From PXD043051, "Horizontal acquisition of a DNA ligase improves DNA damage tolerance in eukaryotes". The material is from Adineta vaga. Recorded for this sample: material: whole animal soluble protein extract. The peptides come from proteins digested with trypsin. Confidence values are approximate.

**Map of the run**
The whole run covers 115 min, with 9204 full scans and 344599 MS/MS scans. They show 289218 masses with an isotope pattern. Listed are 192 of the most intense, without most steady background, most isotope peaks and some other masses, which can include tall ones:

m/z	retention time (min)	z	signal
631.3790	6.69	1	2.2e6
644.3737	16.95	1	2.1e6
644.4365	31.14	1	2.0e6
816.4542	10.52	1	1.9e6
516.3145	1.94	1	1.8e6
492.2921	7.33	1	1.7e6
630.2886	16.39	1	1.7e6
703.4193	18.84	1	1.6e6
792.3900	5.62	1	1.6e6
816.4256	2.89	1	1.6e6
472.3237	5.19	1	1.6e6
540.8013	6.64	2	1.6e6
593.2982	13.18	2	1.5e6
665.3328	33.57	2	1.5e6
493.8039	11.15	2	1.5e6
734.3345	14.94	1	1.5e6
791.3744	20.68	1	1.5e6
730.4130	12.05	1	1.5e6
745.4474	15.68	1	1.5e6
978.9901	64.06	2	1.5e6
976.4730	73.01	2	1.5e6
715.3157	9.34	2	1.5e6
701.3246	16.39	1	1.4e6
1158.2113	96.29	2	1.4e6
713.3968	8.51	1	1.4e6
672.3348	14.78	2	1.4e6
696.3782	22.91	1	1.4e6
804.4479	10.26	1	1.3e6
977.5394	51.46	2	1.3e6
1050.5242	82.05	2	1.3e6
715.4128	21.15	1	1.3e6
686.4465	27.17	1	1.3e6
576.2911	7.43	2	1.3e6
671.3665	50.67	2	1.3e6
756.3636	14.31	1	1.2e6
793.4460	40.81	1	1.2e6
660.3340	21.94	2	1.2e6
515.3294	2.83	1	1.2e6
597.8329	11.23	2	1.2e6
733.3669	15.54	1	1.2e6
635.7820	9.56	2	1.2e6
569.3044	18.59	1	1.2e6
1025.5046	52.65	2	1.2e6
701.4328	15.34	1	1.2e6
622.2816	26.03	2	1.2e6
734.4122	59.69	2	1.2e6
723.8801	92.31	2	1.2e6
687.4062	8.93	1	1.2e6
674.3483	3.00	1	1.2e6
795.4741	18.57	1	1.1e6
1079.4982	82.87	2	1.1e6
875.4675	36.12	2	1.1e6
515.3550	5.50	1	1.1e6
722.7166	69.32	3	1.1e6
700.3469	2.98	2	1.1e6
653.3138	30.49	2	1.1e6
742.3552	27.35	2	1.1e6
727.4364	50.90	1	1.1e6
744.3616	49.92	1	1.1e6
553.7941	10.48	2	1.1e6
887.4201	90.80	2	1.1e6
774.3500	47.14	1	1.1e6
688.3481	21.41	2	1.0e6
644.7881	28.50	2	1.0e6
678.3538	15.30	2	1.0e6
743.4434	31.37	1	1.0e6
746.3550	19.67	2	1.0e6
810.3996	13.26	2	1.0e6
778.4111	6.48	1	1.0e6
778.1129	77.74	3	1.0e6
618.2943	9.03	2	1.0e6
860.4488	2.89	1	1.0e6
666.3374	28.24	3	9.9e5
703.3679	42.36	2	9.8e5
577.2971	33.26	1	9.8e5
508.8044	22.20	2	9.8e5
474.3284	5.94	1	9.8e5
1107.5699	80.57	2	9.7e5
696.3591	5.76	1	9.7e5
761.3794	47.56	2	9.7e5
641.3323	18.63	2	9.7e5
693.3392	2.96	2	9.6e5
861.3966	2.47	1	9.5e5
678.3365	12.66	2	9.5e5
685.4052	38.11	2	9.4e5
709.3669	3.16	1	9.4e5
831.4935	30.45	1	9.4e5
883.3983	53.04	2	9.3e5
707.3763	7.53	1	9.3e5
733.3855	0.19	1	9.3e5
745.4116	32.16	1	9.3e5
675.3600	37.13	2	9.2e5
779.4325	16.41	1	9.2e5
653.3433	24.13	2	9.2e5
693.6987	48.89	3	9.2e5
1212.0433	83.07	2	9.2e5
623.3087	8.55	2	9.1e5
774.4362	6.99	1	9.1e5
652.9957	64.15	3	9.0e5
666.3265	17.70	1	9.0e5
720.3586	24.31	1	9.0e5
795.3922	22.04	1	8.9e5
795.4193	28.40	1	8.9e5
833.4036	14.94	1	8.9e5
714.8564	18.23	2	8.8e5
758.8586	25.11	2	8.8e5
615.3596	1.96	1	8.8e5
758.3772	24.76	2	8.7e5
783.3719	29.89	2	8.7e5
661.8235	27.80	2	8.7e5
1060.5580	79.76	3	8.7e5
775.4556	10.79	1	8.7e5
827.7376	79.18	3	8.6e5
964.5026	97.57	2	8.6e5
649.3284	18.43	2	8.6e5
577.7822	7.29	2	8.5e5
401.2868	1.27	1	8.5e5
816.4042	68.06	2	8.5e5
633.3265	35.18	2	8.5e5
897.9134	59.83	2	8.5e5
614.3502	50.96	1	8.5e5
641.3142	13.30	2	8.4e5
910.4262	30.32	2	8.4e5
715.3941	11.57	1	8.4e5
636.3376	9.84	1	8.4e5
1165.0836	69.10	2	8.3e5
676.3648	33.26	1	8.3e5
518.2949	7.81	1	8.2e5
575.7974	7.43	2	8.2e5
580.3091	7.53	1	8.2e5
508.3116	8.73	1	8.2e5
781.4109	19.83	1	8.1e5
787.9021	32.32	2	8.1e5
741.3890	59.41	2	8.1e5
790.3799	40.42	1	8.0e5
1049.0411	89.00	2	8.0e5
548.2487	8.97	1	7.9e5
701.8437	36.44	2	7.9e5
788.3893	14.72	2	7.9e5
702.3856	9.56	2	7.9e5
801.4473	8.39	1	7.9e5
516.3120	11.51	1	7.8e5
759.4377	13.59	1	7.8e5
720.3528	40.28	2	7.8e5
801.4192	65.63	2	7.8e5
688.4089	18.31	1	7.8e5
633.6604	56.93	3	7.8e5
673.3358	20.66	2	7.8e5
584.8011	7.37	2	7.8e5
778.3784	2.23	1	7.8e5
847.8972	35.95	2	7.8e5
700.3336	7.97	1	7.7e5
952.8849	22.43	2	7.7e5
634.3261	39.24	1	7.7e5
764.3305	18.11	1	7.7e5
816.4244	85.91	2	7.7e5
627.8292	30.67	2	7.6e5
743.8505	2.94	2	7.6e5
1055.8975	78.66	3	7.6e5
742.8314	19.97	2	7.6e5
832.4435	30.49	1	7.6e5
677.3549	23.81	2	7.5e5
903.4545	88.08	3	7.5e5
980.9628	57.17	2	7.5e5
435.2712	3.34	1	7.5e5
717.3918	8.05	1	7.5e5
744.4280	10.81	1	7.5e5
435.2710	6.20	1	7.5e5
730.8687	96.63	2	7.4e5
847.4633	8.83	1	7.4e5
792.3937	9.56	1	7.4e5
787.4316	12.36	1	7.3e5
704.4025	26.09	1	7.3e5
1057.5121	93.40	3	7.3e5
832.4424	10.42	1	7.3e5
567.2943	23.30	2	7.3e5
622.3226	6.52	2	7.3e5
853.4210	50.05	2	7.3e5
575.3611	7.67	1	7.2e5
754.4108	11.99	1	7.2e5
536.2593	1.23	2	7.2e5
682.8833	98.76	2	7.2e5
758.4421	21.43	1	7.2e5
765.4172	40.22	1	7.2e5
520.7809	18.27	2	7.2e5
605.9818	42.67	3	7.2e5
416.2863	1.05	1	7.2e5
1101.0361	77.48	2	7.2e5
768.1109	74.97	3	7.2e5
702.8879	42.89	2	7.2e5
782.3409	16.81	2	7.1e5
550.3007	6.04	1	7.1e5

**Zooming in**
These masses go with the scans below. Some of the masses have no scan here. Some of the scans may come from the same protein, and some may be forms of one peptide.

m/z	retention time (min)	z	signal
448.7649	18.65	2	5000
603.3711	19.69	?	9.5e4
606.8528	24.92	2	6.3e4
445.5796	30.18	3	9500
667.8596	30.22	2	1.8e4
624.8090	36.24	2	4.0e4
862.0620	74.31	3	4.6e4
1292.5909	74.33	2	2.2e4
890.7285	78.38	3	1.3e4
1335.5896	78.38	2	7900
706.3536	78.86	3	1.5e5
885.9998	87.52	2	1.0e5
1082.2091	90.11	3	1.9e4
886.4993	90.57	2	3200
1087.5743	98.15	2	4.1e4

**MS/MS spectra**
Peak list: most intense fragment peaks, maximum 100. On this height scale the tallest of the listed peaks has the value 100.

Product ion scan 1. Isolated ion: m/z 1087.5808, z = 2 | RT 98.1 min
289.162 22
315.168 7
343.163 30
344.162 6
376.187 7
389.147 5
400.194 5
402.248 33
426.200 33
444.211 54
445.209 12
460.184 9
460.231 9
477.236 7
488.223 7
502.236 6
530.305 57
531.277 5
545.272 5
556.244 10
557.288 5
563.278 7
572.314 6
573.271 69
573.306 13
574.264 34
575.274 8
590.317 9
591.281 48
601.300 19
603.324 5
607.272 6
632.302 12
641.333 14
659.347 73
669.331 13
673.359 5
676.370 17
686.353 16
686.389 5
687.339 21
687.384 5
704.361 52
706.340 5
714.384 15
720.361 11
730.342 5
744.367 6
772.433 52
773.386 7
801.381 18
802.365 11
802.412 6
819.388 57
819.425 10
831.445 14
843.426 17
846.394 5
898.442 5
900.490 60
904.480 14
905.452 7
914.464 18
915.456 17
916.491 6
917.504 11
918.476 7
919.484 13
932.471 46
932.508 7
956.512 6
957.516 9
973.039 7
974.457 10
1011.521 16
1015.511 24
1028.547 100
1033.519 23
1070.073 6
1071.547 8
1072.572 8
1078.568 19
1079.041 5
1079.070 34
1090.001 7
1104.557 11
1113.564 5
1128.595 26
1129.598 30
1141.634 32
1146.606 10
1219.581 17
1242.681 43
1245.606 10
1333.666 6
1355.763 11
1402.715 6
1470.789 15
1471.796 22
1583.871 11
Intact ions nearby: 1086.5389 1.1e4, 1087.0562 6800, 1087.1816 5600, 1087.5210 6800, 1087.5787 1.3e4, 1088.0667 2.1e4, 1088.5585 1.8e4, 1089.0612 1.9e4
Peak annotations: -
Possible peptides: no peptide assigned

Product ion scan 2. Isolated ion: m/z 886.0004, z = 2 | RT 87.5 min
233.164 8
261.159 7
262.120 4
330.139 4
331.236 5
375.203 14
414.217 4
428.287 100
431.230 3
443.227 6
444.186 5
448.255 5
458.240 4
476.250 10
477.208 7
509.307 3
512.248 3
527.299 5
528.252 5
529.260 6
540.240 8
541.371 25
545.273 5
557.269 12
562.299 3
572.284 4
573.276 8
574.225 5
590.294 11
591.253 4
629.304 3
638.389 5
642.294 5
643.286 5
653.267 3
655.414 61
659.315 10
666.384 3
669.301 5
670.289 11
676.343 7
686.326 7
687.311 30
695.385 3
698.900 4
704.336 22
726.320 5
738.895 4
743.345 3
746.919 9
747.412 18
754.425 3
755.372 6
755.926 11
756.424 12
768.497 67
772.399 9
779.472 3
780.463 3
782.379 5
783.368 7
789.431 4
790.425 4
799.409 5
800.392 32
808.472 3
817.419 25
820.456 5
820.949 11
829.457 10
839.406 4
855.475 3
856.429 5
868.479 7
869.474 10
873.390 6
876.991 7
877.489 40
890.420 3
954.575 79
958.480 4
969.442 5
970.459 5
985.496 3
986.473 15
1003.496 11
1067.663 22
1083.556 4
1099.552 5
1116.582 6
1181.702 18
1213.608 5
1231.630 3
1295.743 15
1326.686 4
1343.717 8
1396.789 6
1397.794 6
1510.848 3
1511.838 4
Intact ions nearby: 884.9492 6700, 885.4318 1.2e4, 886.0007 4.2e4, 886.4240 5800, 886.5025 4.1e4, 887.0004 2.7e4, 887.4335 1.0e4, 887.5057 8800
Peak annotations: 331.236 = y3, 428.287 = y4, 541.371 = y5, 655.414 = y6, 768.497 = y7, 954.575 = y8, 1067.663 = y9, 1181.702 = y10, 1295.743 = y11, 1396.789 = y12, 698.900 = y12++, 1510.848 = y13, 755.926 = y13++, 829.457 = y14++, 261.159 = b2, 375.203 = b3, 476.250 = b4, 590.294 = b5, 704.336 = b6, 817.419 = b7, 1003.496 = b8, 1116.582 = b9, 1343.717 = b11, 638.389 = y6-NH3, 746.919 = y13-H2O++, 747.412 = y13-NH3++, 820.456 = y14-H2O++, 820.949 = y14-NH3++, 458.240 = b4-H2O, 572.284 = b5-H2O, 686.326 = b6-H2O, 687.311 = b6-NH3, 799.409 = b7-H2O, 800.392 = b7-NH3, 985.496 = b8-H2O, 986.473 = b8-NH3, 1099.552 = b9-NH3, 1213.608 = b10-NH3, 1326.686 = b11-NH3, 233.164 = a2, 448.255 = a4, 562.299 = a5, 676.343 = a6, 789.431 = a7, 876.991 = p-H2O++, 877.489 = p-NH3++, 262.120 = internal FN, 330.139 = internal NTN, 414.217 = internal NLW, 443.227 = internal TNNL, 444.186 = internal NTNN, 477.208 = internal FNTN, 527.299 = internal NLWI, 756.424 = y13++ isotope, 1397.794 = y12 isotope, 1511.838 = y13 isotope
Possible peptides:
  IFNTNNLWINLPAIK (prob. 99%)

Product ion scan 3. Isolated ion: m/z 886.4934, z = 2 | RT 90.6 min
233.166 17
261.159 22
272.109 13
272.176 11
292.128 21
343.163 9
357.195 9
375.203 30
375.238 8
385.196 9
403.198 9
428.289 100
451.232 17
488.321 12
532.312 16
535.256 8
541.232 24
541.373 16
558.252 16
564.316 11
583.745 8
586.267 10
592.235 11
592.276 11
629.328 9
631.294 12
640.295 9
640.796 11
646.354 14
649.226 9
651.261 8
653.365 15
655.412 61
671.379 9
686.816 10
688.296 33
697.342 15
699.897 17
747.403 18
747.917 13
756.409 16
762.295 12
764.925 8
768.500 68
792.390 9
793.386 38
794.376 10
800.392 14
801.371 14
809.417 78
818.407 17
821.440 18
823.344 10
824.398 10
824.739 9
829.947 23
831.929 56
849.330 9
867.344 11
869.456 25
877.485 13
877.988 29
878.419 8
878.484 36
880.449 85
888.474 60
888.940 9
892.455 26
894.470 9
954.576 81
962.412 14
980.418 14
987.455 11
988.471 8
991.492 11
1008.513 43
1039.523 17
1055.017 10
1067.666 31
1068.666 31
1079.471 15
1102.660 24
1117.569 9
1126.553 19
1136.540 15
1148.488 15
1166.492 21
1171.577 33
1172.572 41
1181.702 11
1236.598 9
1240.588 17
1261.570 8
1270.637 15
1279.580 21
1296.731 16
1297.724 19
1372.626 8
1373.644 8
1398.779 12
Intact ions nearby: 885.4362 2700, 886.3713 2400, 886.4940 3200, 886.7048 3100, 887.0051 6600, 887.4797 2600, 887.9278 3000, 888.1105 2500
Relative to scan 2, this peptide measures about 0.99 Da heavier. The peaks in common include scan 2's b3, y4, y5, y6, y7, y8, y9 and y10. Moved by the same mass, divided by the ion's charge: that scan's b7 to 818.407, b9 to 1117.569, y11 to 1296.731, y13++ to 756.409, y14++ to 829.947.
Peak annotations: 428.289 = y4, 541.373 = y5, 655.412 = y6, 768.500 = y7, 954.576 = y8, 1067.666 = y9, 1181.702 = y10, 1296.731 = y11, 756.409 = y13++, 829.947 = y14++, 261.159 = b2, 375.203 = b3, 818.407 = b7, 1117.569 = b9, 747.403 = y13-H2O++, 821.440 = y14-NH3++, 357.195 = b3-H2O, 688.296 = b6-NH3, 800.392 = b7-H2O, 801.371 = b7-NH3, 987.455 = b8-NH3, 233.166 = a2, 877.485 = p-H2O++, 877.988 = p-NH3++, 343.163 = internal N[+0.9840]NL, 878.484 = p-NH3++ isotope, 1068.666 = y9 isotope, 1297.724 = y11 isotope
Possible peptides:
  IFNTN[+0.9840]NLWINLPAIK (prob. 95%)

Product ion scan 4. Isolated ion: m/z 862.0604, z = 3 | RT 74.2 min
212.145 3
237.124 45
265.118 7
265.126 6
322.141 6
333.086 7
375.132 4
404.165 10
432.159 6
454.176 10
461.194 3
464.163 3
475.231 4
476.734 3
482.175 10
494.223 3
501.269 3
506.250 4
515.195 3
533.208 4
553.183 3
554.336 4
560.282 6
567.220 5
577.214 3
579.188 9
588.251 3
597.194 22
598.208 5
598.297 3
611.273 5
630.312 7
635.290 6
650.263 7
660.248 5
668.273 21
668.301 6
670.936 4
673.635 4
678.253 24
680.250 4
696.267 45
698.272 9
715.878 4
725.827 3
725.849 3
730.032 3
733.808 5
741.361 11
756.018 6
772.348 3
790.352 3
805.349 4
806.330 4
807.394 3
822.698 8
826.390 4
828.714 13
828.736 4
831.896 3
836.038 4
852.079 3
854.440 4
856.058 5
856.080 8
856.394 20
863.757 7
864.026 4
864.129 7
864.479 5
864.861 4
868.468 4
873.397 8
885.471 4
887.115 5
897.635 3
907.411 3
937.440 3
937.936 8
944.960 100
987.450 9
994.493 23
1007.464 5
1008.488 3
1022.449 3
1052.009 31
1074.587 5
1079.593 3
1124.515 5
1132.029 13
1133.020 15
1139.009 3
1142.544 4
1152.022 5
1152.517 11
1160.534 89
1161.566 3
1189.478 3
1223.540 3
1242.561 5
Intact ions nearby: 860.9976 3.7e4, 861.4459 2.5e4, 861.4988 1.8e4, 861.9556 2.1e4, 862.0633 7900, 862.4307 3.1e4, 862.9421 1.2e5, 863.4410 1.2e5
Peak annotations: 506.250 = y4, 635.290 = y5, 772.348 = y6, 873.397 = y7, 987.450 = y8, 494.223 = y8++, 611.273 = y10++, 668.301 = y11++, 733.808 = y12++, 790.352 = y13++, 944.960 = y16++, 994.493 = y17++, 1052.009 = y18++, 1132.029 = y19++, 1160.534 = y20++, 265.118 = b2, 322.141 = b3, 482.175 = b4, 597.194 = b5, 696.267 = b6, 1152.022 = y20-NH3++, 464.163 = b4-H2O, 579.188 = b5-H2O, 678.253 = b6-H2O, 237.124 = a2, 454.176 = a4, 668.273 = a6, 856.058 = p-H2O+++, 856.394 = p-NH3+++, 333.086 = internal GC[+57.0215]D, 375.132 = internal C[+57.0215]DV, 432.159 = internal GC[+57.0215]DV, 554.336 = internal PLVLM, 1152.517 = y20-NH3++ isotope
Possible peptides:
  TYGC[+57.0215]DVPLVLMNSFNTHEETEK (prob. 99%)

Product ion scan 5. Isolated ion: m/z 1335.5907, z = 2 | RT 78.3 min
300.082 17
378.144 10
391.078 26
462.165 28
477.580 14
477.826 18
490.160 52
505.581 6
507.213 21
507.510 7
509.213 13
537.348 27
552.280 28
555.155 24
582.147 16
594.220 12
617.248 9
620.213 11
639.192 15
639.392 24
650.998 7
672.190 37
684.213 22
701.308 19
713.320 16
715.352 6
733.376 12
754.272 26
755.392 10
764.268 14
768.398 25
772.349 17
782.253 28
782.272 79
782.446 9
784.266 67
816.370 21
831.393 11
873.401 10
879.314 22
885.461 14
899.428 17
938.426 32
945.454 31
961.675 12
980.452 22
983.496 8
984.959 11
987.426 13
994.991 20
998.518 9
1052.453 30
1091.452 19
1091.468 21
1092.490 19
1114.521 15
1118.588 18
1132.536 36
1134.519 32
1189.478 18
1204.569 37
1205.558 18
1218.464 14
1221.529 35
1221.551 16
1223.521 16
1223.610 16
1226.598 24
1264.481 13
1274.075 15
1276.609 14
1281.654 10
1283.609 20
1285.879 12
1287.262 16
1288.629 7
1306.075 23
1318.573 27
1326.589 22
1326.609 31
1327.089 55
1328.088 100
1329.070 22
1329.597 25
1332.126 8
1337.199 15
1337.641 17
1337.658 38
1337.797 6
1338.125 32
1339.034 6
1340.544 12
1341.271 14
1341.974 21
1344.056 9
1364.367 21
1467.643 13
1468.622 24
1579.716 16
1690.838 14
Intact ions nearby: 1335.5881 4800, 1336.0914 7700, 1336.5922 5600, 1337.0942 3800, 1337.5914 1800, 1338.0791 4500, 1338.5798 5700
Peak annotations: -
Possible peptides: not identified

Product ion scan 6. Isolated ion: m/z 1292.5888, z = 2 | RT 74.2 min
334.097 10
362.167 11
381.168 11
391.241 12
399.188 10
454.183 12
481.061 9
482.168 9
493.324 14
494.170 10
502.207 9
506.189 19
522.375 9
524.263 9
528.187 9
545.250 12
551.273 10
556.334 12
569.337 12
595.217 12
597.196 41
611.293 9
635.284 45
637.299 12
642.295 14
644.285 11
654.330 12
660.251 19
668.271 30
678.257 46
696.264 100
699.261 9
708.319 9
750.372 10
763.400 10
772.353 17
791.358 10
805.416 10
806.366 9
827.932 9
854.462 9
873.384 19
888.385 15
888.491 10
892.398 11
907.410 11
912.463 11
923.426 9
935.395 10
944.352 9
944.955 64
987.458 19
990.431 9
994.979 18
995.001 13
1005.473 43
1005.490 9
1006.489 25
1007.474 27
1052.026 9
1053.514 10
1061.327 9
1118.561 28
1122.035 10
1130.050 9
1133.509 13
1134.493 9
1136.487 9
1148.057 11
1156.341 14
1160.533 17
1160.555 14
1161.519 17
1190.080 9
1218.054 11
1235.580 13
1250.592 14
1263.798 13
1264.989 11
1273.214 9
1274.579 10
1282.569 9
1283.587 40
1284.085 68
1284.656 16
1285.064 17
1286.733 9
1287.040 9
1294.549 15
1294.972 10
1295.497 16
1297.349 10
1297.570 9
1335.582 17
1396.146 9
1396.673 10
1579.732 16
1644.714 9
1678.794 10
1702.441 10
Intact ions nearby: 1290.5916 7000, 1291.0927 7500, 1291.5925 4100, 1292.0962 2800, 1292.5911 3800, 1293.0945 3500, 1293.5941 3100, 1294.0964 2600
Same neutral mass as scan 4, in a different charge state and at about the same time. Recurring here: that scan's b5, b6, y5, y6, y7, y16++, y18++ and y20++.
Peak annotations: 635.284 = y5, 772.353 = y6, 873.384 = y7, 1134.493 = y9, 1335.582 = y11, 1579.732 = y13, 1678.794 = y14, 944.955 = y16++, 1052.026 = y18++, 1160.533 = y20++, 482.168 = b4, 597.196 = b5, 696.264 = b6, 1005.473 = b9, 1118.561 = b10, 678.257 = b6-H2O, 888.385 = b8-H2O, 987.458 = b9-H2O, 668.271 = a6, 1283.587 = p-H2O++, 1284.085 = p-NH3++
Possible peptides:
  TYGC[+57.0215]DVPLVLMNSFNTHEETEK (prob. 99%)

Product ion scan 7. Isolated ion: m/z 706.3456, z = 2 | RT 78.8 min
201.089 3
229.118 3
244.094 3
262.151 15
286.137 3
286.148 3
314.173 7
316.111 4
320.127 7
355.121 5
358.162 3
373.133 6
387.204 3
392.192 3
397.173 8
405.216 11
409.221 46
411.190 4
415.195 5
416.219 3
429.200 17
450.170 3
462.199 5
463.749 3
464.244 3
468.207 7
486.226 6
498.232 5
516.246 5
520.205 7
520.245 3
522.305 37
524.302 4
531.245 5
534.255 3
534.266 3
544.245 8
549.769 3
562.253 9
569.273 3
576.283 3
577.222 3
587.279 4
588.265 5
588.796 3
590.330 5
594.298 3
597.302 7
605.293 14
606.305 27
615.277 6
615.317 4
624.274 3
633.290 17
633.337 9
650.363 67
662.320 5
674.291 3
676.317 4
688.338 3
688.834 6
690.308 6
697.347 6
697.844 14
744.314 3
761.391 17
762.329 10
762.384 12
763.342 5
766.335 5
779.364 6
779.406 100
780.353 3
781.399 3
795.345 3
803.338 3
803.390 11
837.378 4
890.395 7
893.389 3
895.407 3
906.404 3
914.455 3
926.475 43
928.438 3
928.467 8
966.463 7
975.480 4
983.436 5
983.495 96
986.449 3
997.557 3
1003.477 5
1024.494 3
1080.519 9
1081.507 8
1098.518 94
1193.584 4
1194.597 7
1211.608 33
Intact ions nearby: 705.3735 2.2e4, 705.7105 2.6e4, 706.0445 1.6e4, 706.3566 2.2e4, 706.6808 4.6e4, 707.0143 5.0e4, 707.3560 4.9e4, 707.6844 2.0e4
Peak annotations: 262.151 = y2, 409.221 = y3, 522.305 = y4, 650.363 = y5, 779.406 = y6, 926.475 = y7, 463.749 = y7++, 983.495 = y8, 1098.518 = y9, 549.769 = y9++, 1211.608 = y10, 606.305 = y10++, 201.089 = b2, 314.173 = b3, 429.200 = b4, 486.226 = b5, 633.290 = b6, 762.329 = b7, 890.395 = b8, 1003.477 = b9, 392.192 = y3-NH3, 633.337 = y5-NH3, 761.391 = y6-H2O, 762.384 = y6-NH3, 966.463 = y8-NH3, 1080.519 = y9-H2O, 1081.507 = y9-NH3, 1193.584 = y10-H2O, 1194.597 = y10-NH3, 597.302 = y10-H2O++, 662.320 = y11-NH3++, 411.190 = b4-H2O, 468.207 = b5-H2O, 615.277 = b6-H2O, 744.314 = b7-H2O, 986.449 = b9-NH3, 605.293 = a6, 975.480 = a9, 697.347 = p-H2O++, 697.844 = p-NH3++, 229.118 = internal LD, 320.127 = internal DGF, 358.162 = internal ELD, 462.199 = internal GFEQ
Possible peptides:
  AELDGFEQLFSR (prob. 99%)

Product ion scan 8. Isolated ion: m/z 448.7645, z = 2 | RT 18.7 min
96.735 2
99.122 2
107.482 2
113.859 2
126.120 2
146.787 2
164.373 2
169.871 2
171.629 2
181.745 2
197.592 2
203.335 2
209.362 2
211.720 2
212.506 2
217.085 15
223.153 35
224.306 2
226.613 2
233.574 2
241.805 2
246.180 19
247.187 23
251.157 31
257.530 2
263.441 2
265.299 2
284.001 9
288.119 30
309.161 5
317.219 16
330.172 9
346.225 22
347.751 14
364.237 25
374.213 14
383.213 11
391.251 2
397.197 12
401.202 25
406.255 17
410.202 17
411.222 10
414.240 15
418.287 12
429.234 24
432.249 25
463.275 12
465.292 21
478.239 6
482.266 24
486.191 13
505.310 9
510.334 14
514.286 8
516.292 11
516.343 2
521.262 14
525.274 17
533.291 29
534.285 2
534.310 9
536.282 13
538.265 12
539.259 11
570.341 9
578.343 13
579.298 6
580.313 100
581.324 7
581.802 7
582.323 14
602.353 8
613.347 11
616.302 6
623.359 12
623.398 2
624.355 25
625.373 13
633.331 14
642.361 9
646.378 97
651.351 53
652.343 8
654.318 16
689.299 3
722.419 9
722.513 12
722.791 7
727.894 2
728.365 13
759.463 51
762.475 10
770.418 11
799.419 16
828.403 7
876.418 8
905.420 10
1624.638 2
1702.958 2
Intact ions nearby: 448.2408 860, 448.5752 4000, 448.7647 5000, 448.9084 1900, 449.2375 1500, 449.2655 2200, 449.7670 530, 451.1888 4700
Peak annotations: 246.180 = y2, 317.219 = y3, 432.249 = y4, 533.291 = y5, 646.378 = y6, 759.463 = y7, 364.237 = b3, 580.313 = b5, 651.351 = b6, 414.240 = y4-H2O, 346.225 = b3-H2O, 633.331 = b6-H2O, 223.153 = a2, 288.119 = internal TDA, 401.202 = internal LTDA
Possible peptides:
  HLLTDAVK (prob. 99%)

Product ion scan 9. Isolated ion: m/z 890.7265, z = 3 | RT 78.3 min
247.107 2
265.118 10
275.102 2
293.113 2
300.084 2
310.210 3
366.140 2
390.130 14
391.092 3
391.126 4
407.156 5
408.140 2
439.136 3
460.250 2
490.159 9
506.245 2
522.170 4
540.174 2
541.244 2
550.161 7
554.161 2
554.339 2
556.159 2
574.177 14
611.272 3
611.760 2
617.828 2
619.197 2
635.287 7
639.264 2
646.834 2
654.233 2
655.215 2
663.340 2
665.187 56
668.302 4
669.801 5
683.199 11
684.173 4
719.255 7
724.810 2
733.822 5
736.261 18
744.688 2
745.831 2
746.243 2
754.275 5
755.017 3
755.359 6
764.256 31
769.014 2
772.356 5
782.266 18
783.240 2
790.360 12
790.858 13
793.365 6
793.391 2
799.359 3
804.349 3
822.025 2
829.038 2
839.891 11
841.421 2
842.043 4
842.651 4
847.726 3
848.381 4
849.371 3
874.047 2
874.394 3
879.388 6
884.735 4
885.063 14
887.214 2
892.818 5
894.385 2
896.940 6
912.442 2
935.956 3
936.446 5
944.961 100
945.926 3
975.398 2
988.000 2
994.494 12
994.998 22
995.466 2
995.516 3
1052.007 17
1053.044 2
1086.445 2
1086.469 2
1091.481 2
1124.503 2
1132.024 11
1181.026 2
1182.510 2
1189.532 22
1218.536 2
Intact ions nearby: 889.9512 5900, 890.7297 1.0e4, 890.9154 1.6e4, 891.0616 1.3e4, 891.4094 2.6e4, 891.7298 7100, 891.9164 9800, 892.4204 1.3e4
Peak annotations: 506.245 = y4, 635.287 = y5, 772.356 = y6, 611.272 = y10++, 668.302 = y11++, 733.822 = y12++, 790.360 = y13++, 839.891 = y14++, 944.961 = y16++, 994.494 = y17++, 1052.007 = y18++, 1132.024 = y19++, 755.017 = y19+++, 1189.532 = y20++, 793.365 = y20+++, 293.113 = b2, 408.140 = b3, 683.199 = b5, 782.266 = b6, 1091.481 = b9, 724.810 = y12-H2O++, 935.956 = y16-H2O++, 936.446 = y16-NH3++, 1181.026 = y20-NH3++, 275.102 = b2-H2O, 390.130 = b3-H2O, 550.161 = b4-H2O, 665.187 = b5-H2O, 764.256 = b6-H2O, 265.118 = a2, 754.275 = a6, 884.735 = p-H2O+++, 885.063 = p-NH3+++, 310.210 = internal VPL, 391.092 = internal DC[+57.0215]D, 490.159 = internal DC[+57.0215]DV, 554.339 = internal PLVLM, 755.359 = y19+++ isotope, 790.858 = y13++ isotope, 994.998 = y17++ isotope
Possible peptides:
  Q[+0.9840]YDC[+57.0215]DVPLVLMNSFNTHEETEK (prob. 99%)

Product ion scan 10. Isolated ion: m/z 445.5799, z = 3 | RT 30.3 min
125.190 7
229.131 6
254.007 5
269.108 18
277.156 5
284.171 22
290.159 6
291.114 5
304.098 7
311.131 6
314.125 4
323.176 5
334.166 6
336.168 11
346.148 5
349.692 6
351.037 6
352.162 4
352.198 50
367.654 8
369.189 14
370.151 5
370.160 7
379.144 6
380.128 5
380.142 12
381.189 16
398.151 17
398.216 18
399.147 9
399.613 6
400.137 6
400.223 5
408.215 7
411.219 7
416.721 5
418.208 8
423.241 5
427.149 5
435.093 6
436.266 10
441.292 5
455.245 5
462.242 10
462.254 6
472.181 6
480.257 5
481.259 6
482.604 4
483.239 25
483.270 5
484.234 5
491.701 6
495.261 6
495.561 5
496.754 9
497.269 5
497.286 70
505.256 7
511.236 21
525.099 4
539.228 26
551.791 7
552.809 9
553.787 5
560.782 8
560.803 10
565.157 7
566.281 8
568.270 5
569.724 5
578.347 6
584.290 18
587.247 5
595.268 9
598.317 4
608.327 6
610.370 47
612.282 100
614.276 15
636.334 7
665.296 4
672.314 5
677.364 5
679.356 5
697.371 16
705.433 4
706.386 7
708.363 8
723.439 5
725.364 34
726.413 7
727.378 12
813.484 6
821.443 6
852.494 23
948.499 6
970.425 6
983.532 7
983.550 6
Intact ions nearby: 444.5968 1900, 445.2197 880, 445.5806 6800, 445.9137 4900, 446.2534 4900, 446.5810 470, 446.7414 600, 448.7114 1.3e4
Peak annotations: 284.171 = y2, 398.216 = y3, 497.286 = y4, 610.370 = y5, 723.439 = y6, 852.494 = y7, 983.532 = y8, 560.803 = y9++, 352.198 = b3, 483.239 = b4, 612.282 = b5, 725.364 = b6, 381.189 = y3-NH3, 480.257 = y4-NH3, 483.270 = y8-H2O++, 551.791 = y9-H2O++, 608.327 = y10-H2O++, 455.245 = a4, 584.290 = a5, 697.371 = a6, 269.108 = internal HM, 380.142 = internal HME-H2O, 398.151 = internal HME, 511.236 = internal LHME
Possible peptides:
  TLHMEIIVNHK (prob. 99%)

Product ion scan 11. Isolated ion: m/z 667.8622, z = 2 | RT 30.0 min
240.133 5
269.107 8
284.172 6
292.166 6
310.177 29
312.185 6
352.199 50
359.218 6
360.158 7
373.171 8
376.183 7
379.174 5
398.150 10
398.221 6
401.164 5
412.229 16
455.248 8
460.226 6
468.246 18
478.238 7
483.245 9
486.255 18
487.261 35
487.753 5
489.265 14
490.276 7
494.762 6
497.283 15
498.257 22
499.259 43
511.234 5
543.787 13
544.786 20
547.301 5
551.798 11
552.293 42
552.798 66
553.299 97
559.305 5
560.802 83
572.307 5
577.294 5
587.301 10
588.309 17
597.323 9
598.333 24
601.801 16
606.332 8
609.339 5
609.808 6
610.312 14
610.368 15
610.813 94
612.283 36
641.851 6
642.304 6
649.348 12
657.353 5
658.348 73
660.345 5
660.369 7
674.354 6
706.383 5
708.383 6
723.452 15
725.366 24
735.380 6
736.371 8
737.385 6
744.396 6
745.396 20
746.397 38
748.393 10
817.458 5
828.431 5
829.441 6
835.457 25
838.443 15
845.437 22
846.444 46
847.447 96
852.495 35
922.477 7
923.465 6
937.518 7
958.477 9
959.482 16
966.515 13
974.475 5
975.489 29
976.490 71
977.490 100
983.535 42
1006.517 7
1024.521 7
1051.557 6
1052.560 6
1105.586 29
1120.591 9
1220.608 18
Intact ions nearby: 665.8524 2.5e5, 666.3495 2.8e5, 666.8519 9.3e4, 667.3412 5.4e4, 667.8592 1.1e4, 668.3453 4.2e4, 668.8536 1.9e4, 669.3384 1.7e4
Same neutral mass as scan 10, in a different charge state and at about the same time. Recurring here: that scan's b6, y2, y4, y5, y6, y7, y8 and y9++.
Peak annotations: 284.172 = y2, 497.283 = y4, 610.368 = y5, 723.452 = y6, 852.495 = y7, 983.535 = y8, 1120.591 = y9, 560.802 = y9++, 352.199 = b3, 612.283 = b5, 725.366 = b6, 838.443 = b7, 937.518 = b8, 1051.557 = b9, 966.515 = y8-NH3, 551.798 = y9-H2O++, 552.293 = y9-NH3++, 398.150 = internal HME, 487.261 = internal MEII, 511.234 = internal LHME, 1052.560 = b9 isotope
Possible peptides:
  TLHMEIIVNHK (prob. 99%)

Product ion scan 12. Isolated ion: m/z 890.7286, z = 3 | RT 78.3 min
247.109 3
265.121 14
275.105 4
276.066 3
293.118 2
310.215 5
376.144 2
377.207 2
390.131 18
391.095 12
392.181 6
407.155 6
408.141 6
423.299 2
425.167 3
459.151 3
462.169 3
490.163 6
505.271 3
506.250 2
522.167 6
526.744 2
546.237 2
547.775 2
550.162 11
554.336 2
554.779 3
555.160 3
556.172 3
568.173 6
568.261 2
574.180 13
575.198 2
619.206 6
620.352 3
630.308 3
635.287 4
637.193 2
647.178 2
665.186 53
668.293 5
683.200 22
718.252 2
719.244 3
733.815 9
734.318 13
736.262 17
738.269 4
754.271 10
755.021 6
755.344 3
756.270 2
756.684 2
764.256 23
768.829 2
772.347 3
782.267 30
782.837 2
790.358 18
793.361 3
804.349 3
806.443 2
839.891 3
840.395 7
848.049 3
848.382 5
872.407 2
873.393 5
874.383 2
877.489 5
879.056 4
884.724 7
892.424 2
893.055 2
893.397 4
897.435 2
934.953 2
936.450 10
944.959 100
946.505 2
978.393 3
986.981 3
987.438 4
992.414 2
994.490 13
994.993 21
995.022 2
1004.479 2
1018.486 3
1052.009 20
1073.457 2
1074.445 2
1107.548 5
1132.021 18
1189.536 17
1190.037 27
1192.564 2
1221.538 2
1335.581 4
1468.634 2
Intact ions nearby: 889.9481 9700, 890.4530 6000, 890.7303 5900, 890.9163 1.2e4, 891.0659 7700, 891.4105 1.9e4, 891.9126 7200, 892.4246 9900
Same precursor as scan 9 and at about the same time. The peaks in common include scan 9's y14++, y16++, y17++, y18++, y19++, y19+++, y20++ and y20+++.
Peak annotations: 377.207 = y3, 506.250 = y4, 635.287 = y5, 772.347 = y6, 873.393 = y7, 987.438 = y8, 1221.538 = y10, 668.293 = y11++, 733.815 = y12++, 790.358 = y13++, 839.891 = y14++, 944.959 = y16++, 994.490 = y17++, 1052.009 = y18++, 1132.021 = y19++, 755.021 = y19+++, 1189.536 = y20++, 793.361 = y20+++, 293.118 = b2, 408.141 = b3, 568.173 = b4, 683.200 = b5, 782.267 = b6, 992.414 = b8, 1335.581 = b11, 936.450 = y16-NH3++, 275.105 = b2-H2O, 390.131 = b3-H2O, 550.162 = b4-H2O, 665.186 = b5-H2O, 764.256 = b6-H2O, 1073.457 = b9-H2O, 1074.445 = b9-NH3, 265.121 = a2, 754.271 = a6, 884.724 = p-H2O+++, 276.066 = internal DC[+57.0215], 310.215 = internal VPL, 391.095 = internal DC[+57.0215]D, 423.299 = internal PLVL, 490.163 = internal DC[+57.0215]DV, 554.336 = internal PLVLM, 734.318 = y12++ isotope, 994.993 = y17++ isotope, 1190.037 = y20++ isotope
Possible peptides:
  Q[+0.9840]YDC[+57.0215]DVPLVLMNSFNTHEETEK (prob. 99%)

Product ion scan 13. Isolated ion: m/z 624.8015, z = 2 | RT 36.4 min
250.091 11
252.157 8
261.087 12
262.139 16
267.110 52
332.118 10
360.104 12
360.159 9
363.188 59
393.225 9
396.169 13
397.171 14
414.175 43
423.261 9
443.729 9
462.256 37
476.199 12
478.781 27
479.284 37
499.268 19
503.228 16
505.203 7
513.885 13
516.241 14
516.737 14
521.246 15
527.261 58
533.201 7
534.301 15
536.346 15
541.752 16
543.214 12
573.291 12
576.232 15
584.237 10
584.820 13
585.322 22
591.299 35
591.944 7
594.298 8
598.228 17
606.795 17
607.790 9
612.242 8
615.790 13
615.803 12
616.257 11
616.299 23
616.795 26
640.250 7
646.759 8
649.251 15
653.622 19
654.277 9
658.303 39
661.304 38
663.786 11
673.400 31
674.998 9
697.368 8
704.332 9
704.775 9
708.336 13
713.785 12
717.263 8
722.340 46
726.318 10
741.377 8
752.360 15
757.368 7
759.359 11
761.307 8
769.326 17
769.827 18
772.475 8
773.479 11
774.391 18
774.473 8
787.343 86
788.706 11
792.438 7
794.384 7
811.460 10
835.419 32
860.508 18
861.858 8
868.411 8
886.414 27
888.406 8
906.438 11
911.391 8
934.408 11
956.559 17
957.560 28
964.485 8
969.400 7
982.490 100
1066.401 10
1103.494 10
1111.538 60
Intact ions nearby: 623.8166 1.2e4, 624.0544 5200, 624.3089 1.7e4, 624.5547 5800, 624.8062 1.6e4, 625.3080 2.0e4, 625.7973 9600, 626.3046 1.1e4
Peak annotations: 262.139 = y2, 363.188 = y3, 462.256 = y4, 591.299 = y5, 722.340 = y6, 835.419 = y7, 982.490 = y8, 1111.538 = y9, 267.110 = b2, 414.175 = b3, 527.261 = b4, 658.303 = b5, 787.343 = b6, 886.414 = b7, 573.291 = y5-H2O, 704.332 = y6-H2O, 964.485 = y8-H2O, 396.169 = b3-H2O, 769.326 = b6-H2O, 868.411 = b7-H2O, 499.268 = a4, 615.790 = p-H2O++, 360.159 = internal MEV, 521.246 = internal EFIM
Possible peptides:
  HEFIMEVTDK (prob. 99%)

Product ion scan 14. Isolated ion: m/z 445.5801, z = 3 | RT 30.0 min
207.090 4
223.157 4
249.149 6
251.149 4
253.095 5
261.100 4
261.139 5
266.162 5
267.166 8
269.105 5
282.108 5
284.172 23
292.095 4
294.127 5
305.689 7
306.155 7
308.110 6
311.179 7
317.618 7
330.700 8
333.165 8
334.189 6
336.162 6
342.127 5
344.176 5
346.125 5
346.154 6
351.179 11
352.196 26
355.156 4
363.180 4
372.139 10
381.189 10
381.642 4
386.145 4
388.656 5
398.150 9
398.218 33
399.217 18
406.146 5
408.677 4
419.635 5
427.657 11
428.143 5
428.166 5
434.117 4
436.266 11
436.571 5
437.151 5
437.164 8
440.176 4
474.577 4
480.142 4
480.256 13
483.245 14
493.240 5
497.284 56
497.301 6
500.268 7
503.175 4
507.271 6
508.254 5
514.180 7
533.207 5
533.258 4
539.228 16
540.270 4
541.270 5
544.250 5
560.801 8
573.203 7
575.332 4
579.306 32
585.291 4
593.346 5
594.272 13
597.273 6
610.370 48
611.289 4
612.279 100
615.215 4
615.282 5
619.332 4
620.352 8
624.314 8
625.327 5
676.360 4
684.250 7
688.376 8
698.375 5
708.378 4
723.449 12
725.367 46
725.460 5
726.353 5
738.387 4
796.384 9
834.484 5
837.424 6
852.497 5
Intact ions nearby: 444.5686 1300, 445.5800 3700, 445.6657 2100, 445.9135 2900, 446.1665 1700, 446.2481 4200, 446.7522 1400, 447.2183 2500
Same precursor as scan 10 and at about the same time. Shared peaks include scan 10's b6, y2, y3, y4, y5, y6, y7 and y9++.
Peak annotations: 284.172 = y2, 398.218 = y3, 497.284 = y4, 249.149 = y4++, 610.370 = y5, 305.689 = y5++, 723.449 = y6, 852.497 = y7, 560.801 = y9++, 352.196 = b3, 483.245 = b4, 612.279 = b5, 725.367 = b6, 363.180 = b6++, 266.162 = y2-H2O, 381.189 = y3-NH3, 480.256 = y4-NH3, 593.346 = y5-NH3, 834.484 = y7-H2O, 334.189 = b3-H2O, 594.272 = b5-H2O, 223.157 = internal LH-CO, 251.149 = internal LH, 269.105 = internal HM, 351.179 = internal VNH, 398.150 = internal HME
Possible peptides:
  TLHMEIIVNHK (prob. 99%)

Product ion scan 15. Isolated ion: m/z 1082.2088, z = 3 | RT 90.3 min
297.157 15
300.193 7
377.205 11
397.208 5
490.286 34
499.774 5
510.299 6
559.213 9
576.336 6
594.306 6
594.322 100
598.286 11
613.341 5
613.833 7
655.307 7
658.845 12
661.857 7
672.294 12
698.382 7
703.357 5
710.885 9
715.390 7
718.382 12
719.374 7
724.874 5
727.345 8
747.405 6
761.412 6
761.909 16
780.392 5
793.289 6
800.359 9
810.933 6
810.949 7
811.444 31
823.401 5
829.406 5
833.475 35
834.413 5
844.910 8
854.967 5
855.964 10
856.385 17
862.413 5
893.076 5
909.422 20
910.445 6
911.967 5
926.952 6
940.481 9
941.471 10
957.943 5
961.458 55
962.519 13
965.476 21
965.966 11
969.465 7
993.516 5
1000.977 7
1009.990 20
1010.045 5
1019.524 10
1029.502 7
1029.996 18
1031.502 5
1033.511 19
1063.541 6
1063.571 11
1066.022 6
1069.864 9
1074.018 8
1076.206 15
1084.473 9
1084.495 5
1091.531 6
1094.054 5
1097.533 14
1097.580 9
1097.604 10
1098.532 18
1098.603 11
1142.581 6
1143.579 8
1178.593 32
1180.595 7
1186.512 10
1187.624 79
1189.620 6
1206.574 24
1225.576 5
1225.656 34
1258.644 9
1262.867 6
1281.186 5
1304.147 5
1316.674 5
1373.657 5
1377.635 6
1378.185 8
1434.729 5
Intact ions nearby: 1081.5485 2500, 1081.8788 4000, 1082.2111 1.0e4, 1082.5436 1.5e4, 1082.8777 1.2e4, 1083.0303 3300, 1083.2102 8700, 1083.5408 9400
Peak annotations: 397.208 = y3, 510.299 = y4, 993.516 = y9, 1187.624 = y11, 594.322 = y11++, 1094.054 = y19++, 1142.581 = y20++, 718.382 = b6, 961.458 = b8, 1258.644 = b11, 1373.657 = b12, 1076.206 = p-H2O+++, 559.213 = internal DWQE, 727.345 = internal PSIDWQ
Possible peptides:
  YLLDNVDQPSIDWQEIQPPPEGTVISYK (prob. 90%)
Further peaks fit a co-eluting peptide: TVVIYGHLDVQPAQVSDGWDTEPFVLTEK, 3+, precursor 1081.87. Ions: 300.193 = b3, 377.205 = y3, 490.286 = y4, 576.336 = b5, 833.475 = y7, 962.519 = y8, 1063.571 = y9, 1097.604 = b10, 1178.593 = y10, 1225.656 = b11

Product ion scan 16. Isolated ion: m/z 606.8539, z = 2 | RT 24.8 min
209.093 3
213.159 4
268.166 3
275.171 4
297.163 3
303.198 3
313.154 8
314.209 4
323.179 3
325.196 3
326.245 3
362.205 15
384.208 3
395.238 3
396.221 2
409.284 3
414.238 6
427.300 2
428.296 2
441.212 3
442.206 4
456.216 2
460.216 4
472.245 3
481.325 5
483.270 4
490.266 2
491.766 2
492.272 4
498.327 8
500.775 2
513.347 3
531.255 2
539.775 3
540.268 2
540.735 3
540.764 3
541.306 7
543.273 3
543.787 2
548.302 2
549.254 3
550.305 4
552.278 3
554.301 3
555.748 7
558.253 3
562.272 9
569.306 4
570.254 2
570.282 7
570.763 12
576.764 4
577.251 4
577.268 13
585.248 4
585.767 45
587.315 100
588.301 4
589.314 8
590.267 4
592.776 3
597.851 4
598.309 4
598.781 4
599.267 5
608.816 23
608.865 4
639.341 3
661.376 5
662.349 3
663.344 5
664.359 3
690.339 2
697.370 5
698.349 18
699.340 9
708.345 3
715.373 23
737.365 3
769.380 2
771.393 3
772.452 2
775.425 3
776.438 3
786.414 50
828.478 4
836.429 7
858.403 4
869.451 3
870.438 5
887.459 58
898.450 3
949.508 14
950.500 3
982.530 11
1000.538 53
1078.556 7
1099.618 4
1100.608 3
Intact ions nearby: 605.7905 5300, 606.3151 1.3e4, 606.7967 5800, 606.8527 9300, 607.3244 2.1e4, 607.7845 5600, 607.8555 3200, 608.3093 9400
Peak annotations: 275.171 = y2, 362.205 = y3, 490.266 = y4, 587.315 = y5, 715.373 = y6, 786.414 = y7, 887.459 = y8, 1000.538 = y9, 500.775 = y9++, 1099.618 = y10, 550.305 = y10++, 213.159 = b2, 326.245 = b3, 427.300 = b4, 498.327 = b5, 472.245 = y4-H2O, 569.306 = y5-H2O, 570.282 = y5-NH3, 697.370 = y6-H2O, 698.349 = y6-NH3, 769.380 = y7-NH3, 869.451 = y8-H2O, 870.438 = y8-NH3, 982.530 = y9-H2O, 491.766 = y9-H2O++, 541.306 = y10-H2O++, 409.284 = b4-H2O, 597.851 = p-H2O++, 314.209 = internal VLT, 414.238 = internal LTAQ, 441.212 = internal QPQS
Possible peptides:
  LVLTAQPQSQK (prob. 99%)

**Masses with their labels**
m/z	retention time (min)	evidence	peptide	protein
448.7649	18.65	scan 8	HLLTDAVK	a variant or close relative of UTP--glucose-1-phosphate uridylyltransferase (A0A815NHJ1)
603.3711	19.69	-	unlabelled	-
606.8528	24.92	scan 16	LVLTAQPQSQK	a variant or close relative of UTP--glucose-1-phosphate uridylyltransferase (A0A815NHJ1)
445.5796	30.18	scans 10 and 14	TLHMEIIVNHK	a variant or close relative of UTP--glucose-1-phosphate uridylyltransferase (A0A815NHJ1)
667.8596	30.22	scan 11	TLHMEIIVNHK	a variant or close relative of UTP--glucose-1-phosphate uridylyltransferase (A0A815NHJ1)
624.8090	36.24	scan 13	HEFIMEVTDK	a variant or close relative of UTP--glucose-1-phosphate uridylyltransferase (A0A815NHJ1)
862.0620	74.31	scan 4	TYGC[+57.0215]DVPLVLMNSFNTHEETEK	a variant or close relative of UTP--glucose-1-phosphate uridylyltransferase (A0A815NHJ1)
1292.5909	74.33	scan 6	TYGC[+57.0215]DVPLVLMNSFNTHEETEK	a variant or close relative of UTP--glucose-1-phosphate uridylyltransferase (A0A815NHJ1)
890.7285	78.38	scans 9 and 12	Q[+0.9840]YDC[+57.0215]DVPLVLMNSFNTHEETEK	a variant or close relative of UTP--glucose-1-phosphate uridylyltransferase (A0A815NHJ1)
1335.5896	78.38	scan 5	unlabelled	-
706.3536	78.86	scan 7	AELDGFEQLFSR	UTP--glucose-1-phosphate uridylyltransferase (A0A815NHJ1)
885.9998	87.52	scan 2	IFNTNNLWINLPAIK	a variant or close relative of UTP--glucose-1-phosphate uridylyltransferase (A0A815NHJ1)
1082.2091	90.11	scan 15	YLLDNVDQPSIDWQEIQPPPEGTVISYK	a variant or close relative of UTP--glucose-1-phosphate uridylyltransferase (A0A815NHJ1)
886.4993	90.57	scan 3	IFNTN[+0.9840]NLWINLPAIK	a variant or close relative of UTP--glucose-1-phosphate uridylyltransferase (A0A815NHJ1)
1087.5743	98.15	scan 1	unlabelled	-

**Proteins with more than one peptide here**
- Scans 2, 3, 4, 6, 7, 8, 9, 10, 11, 12, 13, 14, 15 and 16: 9 peptides of UTP--glucose-1-phosphate uridylyltransferase (IZO911_LOCUS11441, A0A815NHJ1, Adineta steineri) or of its close relatives.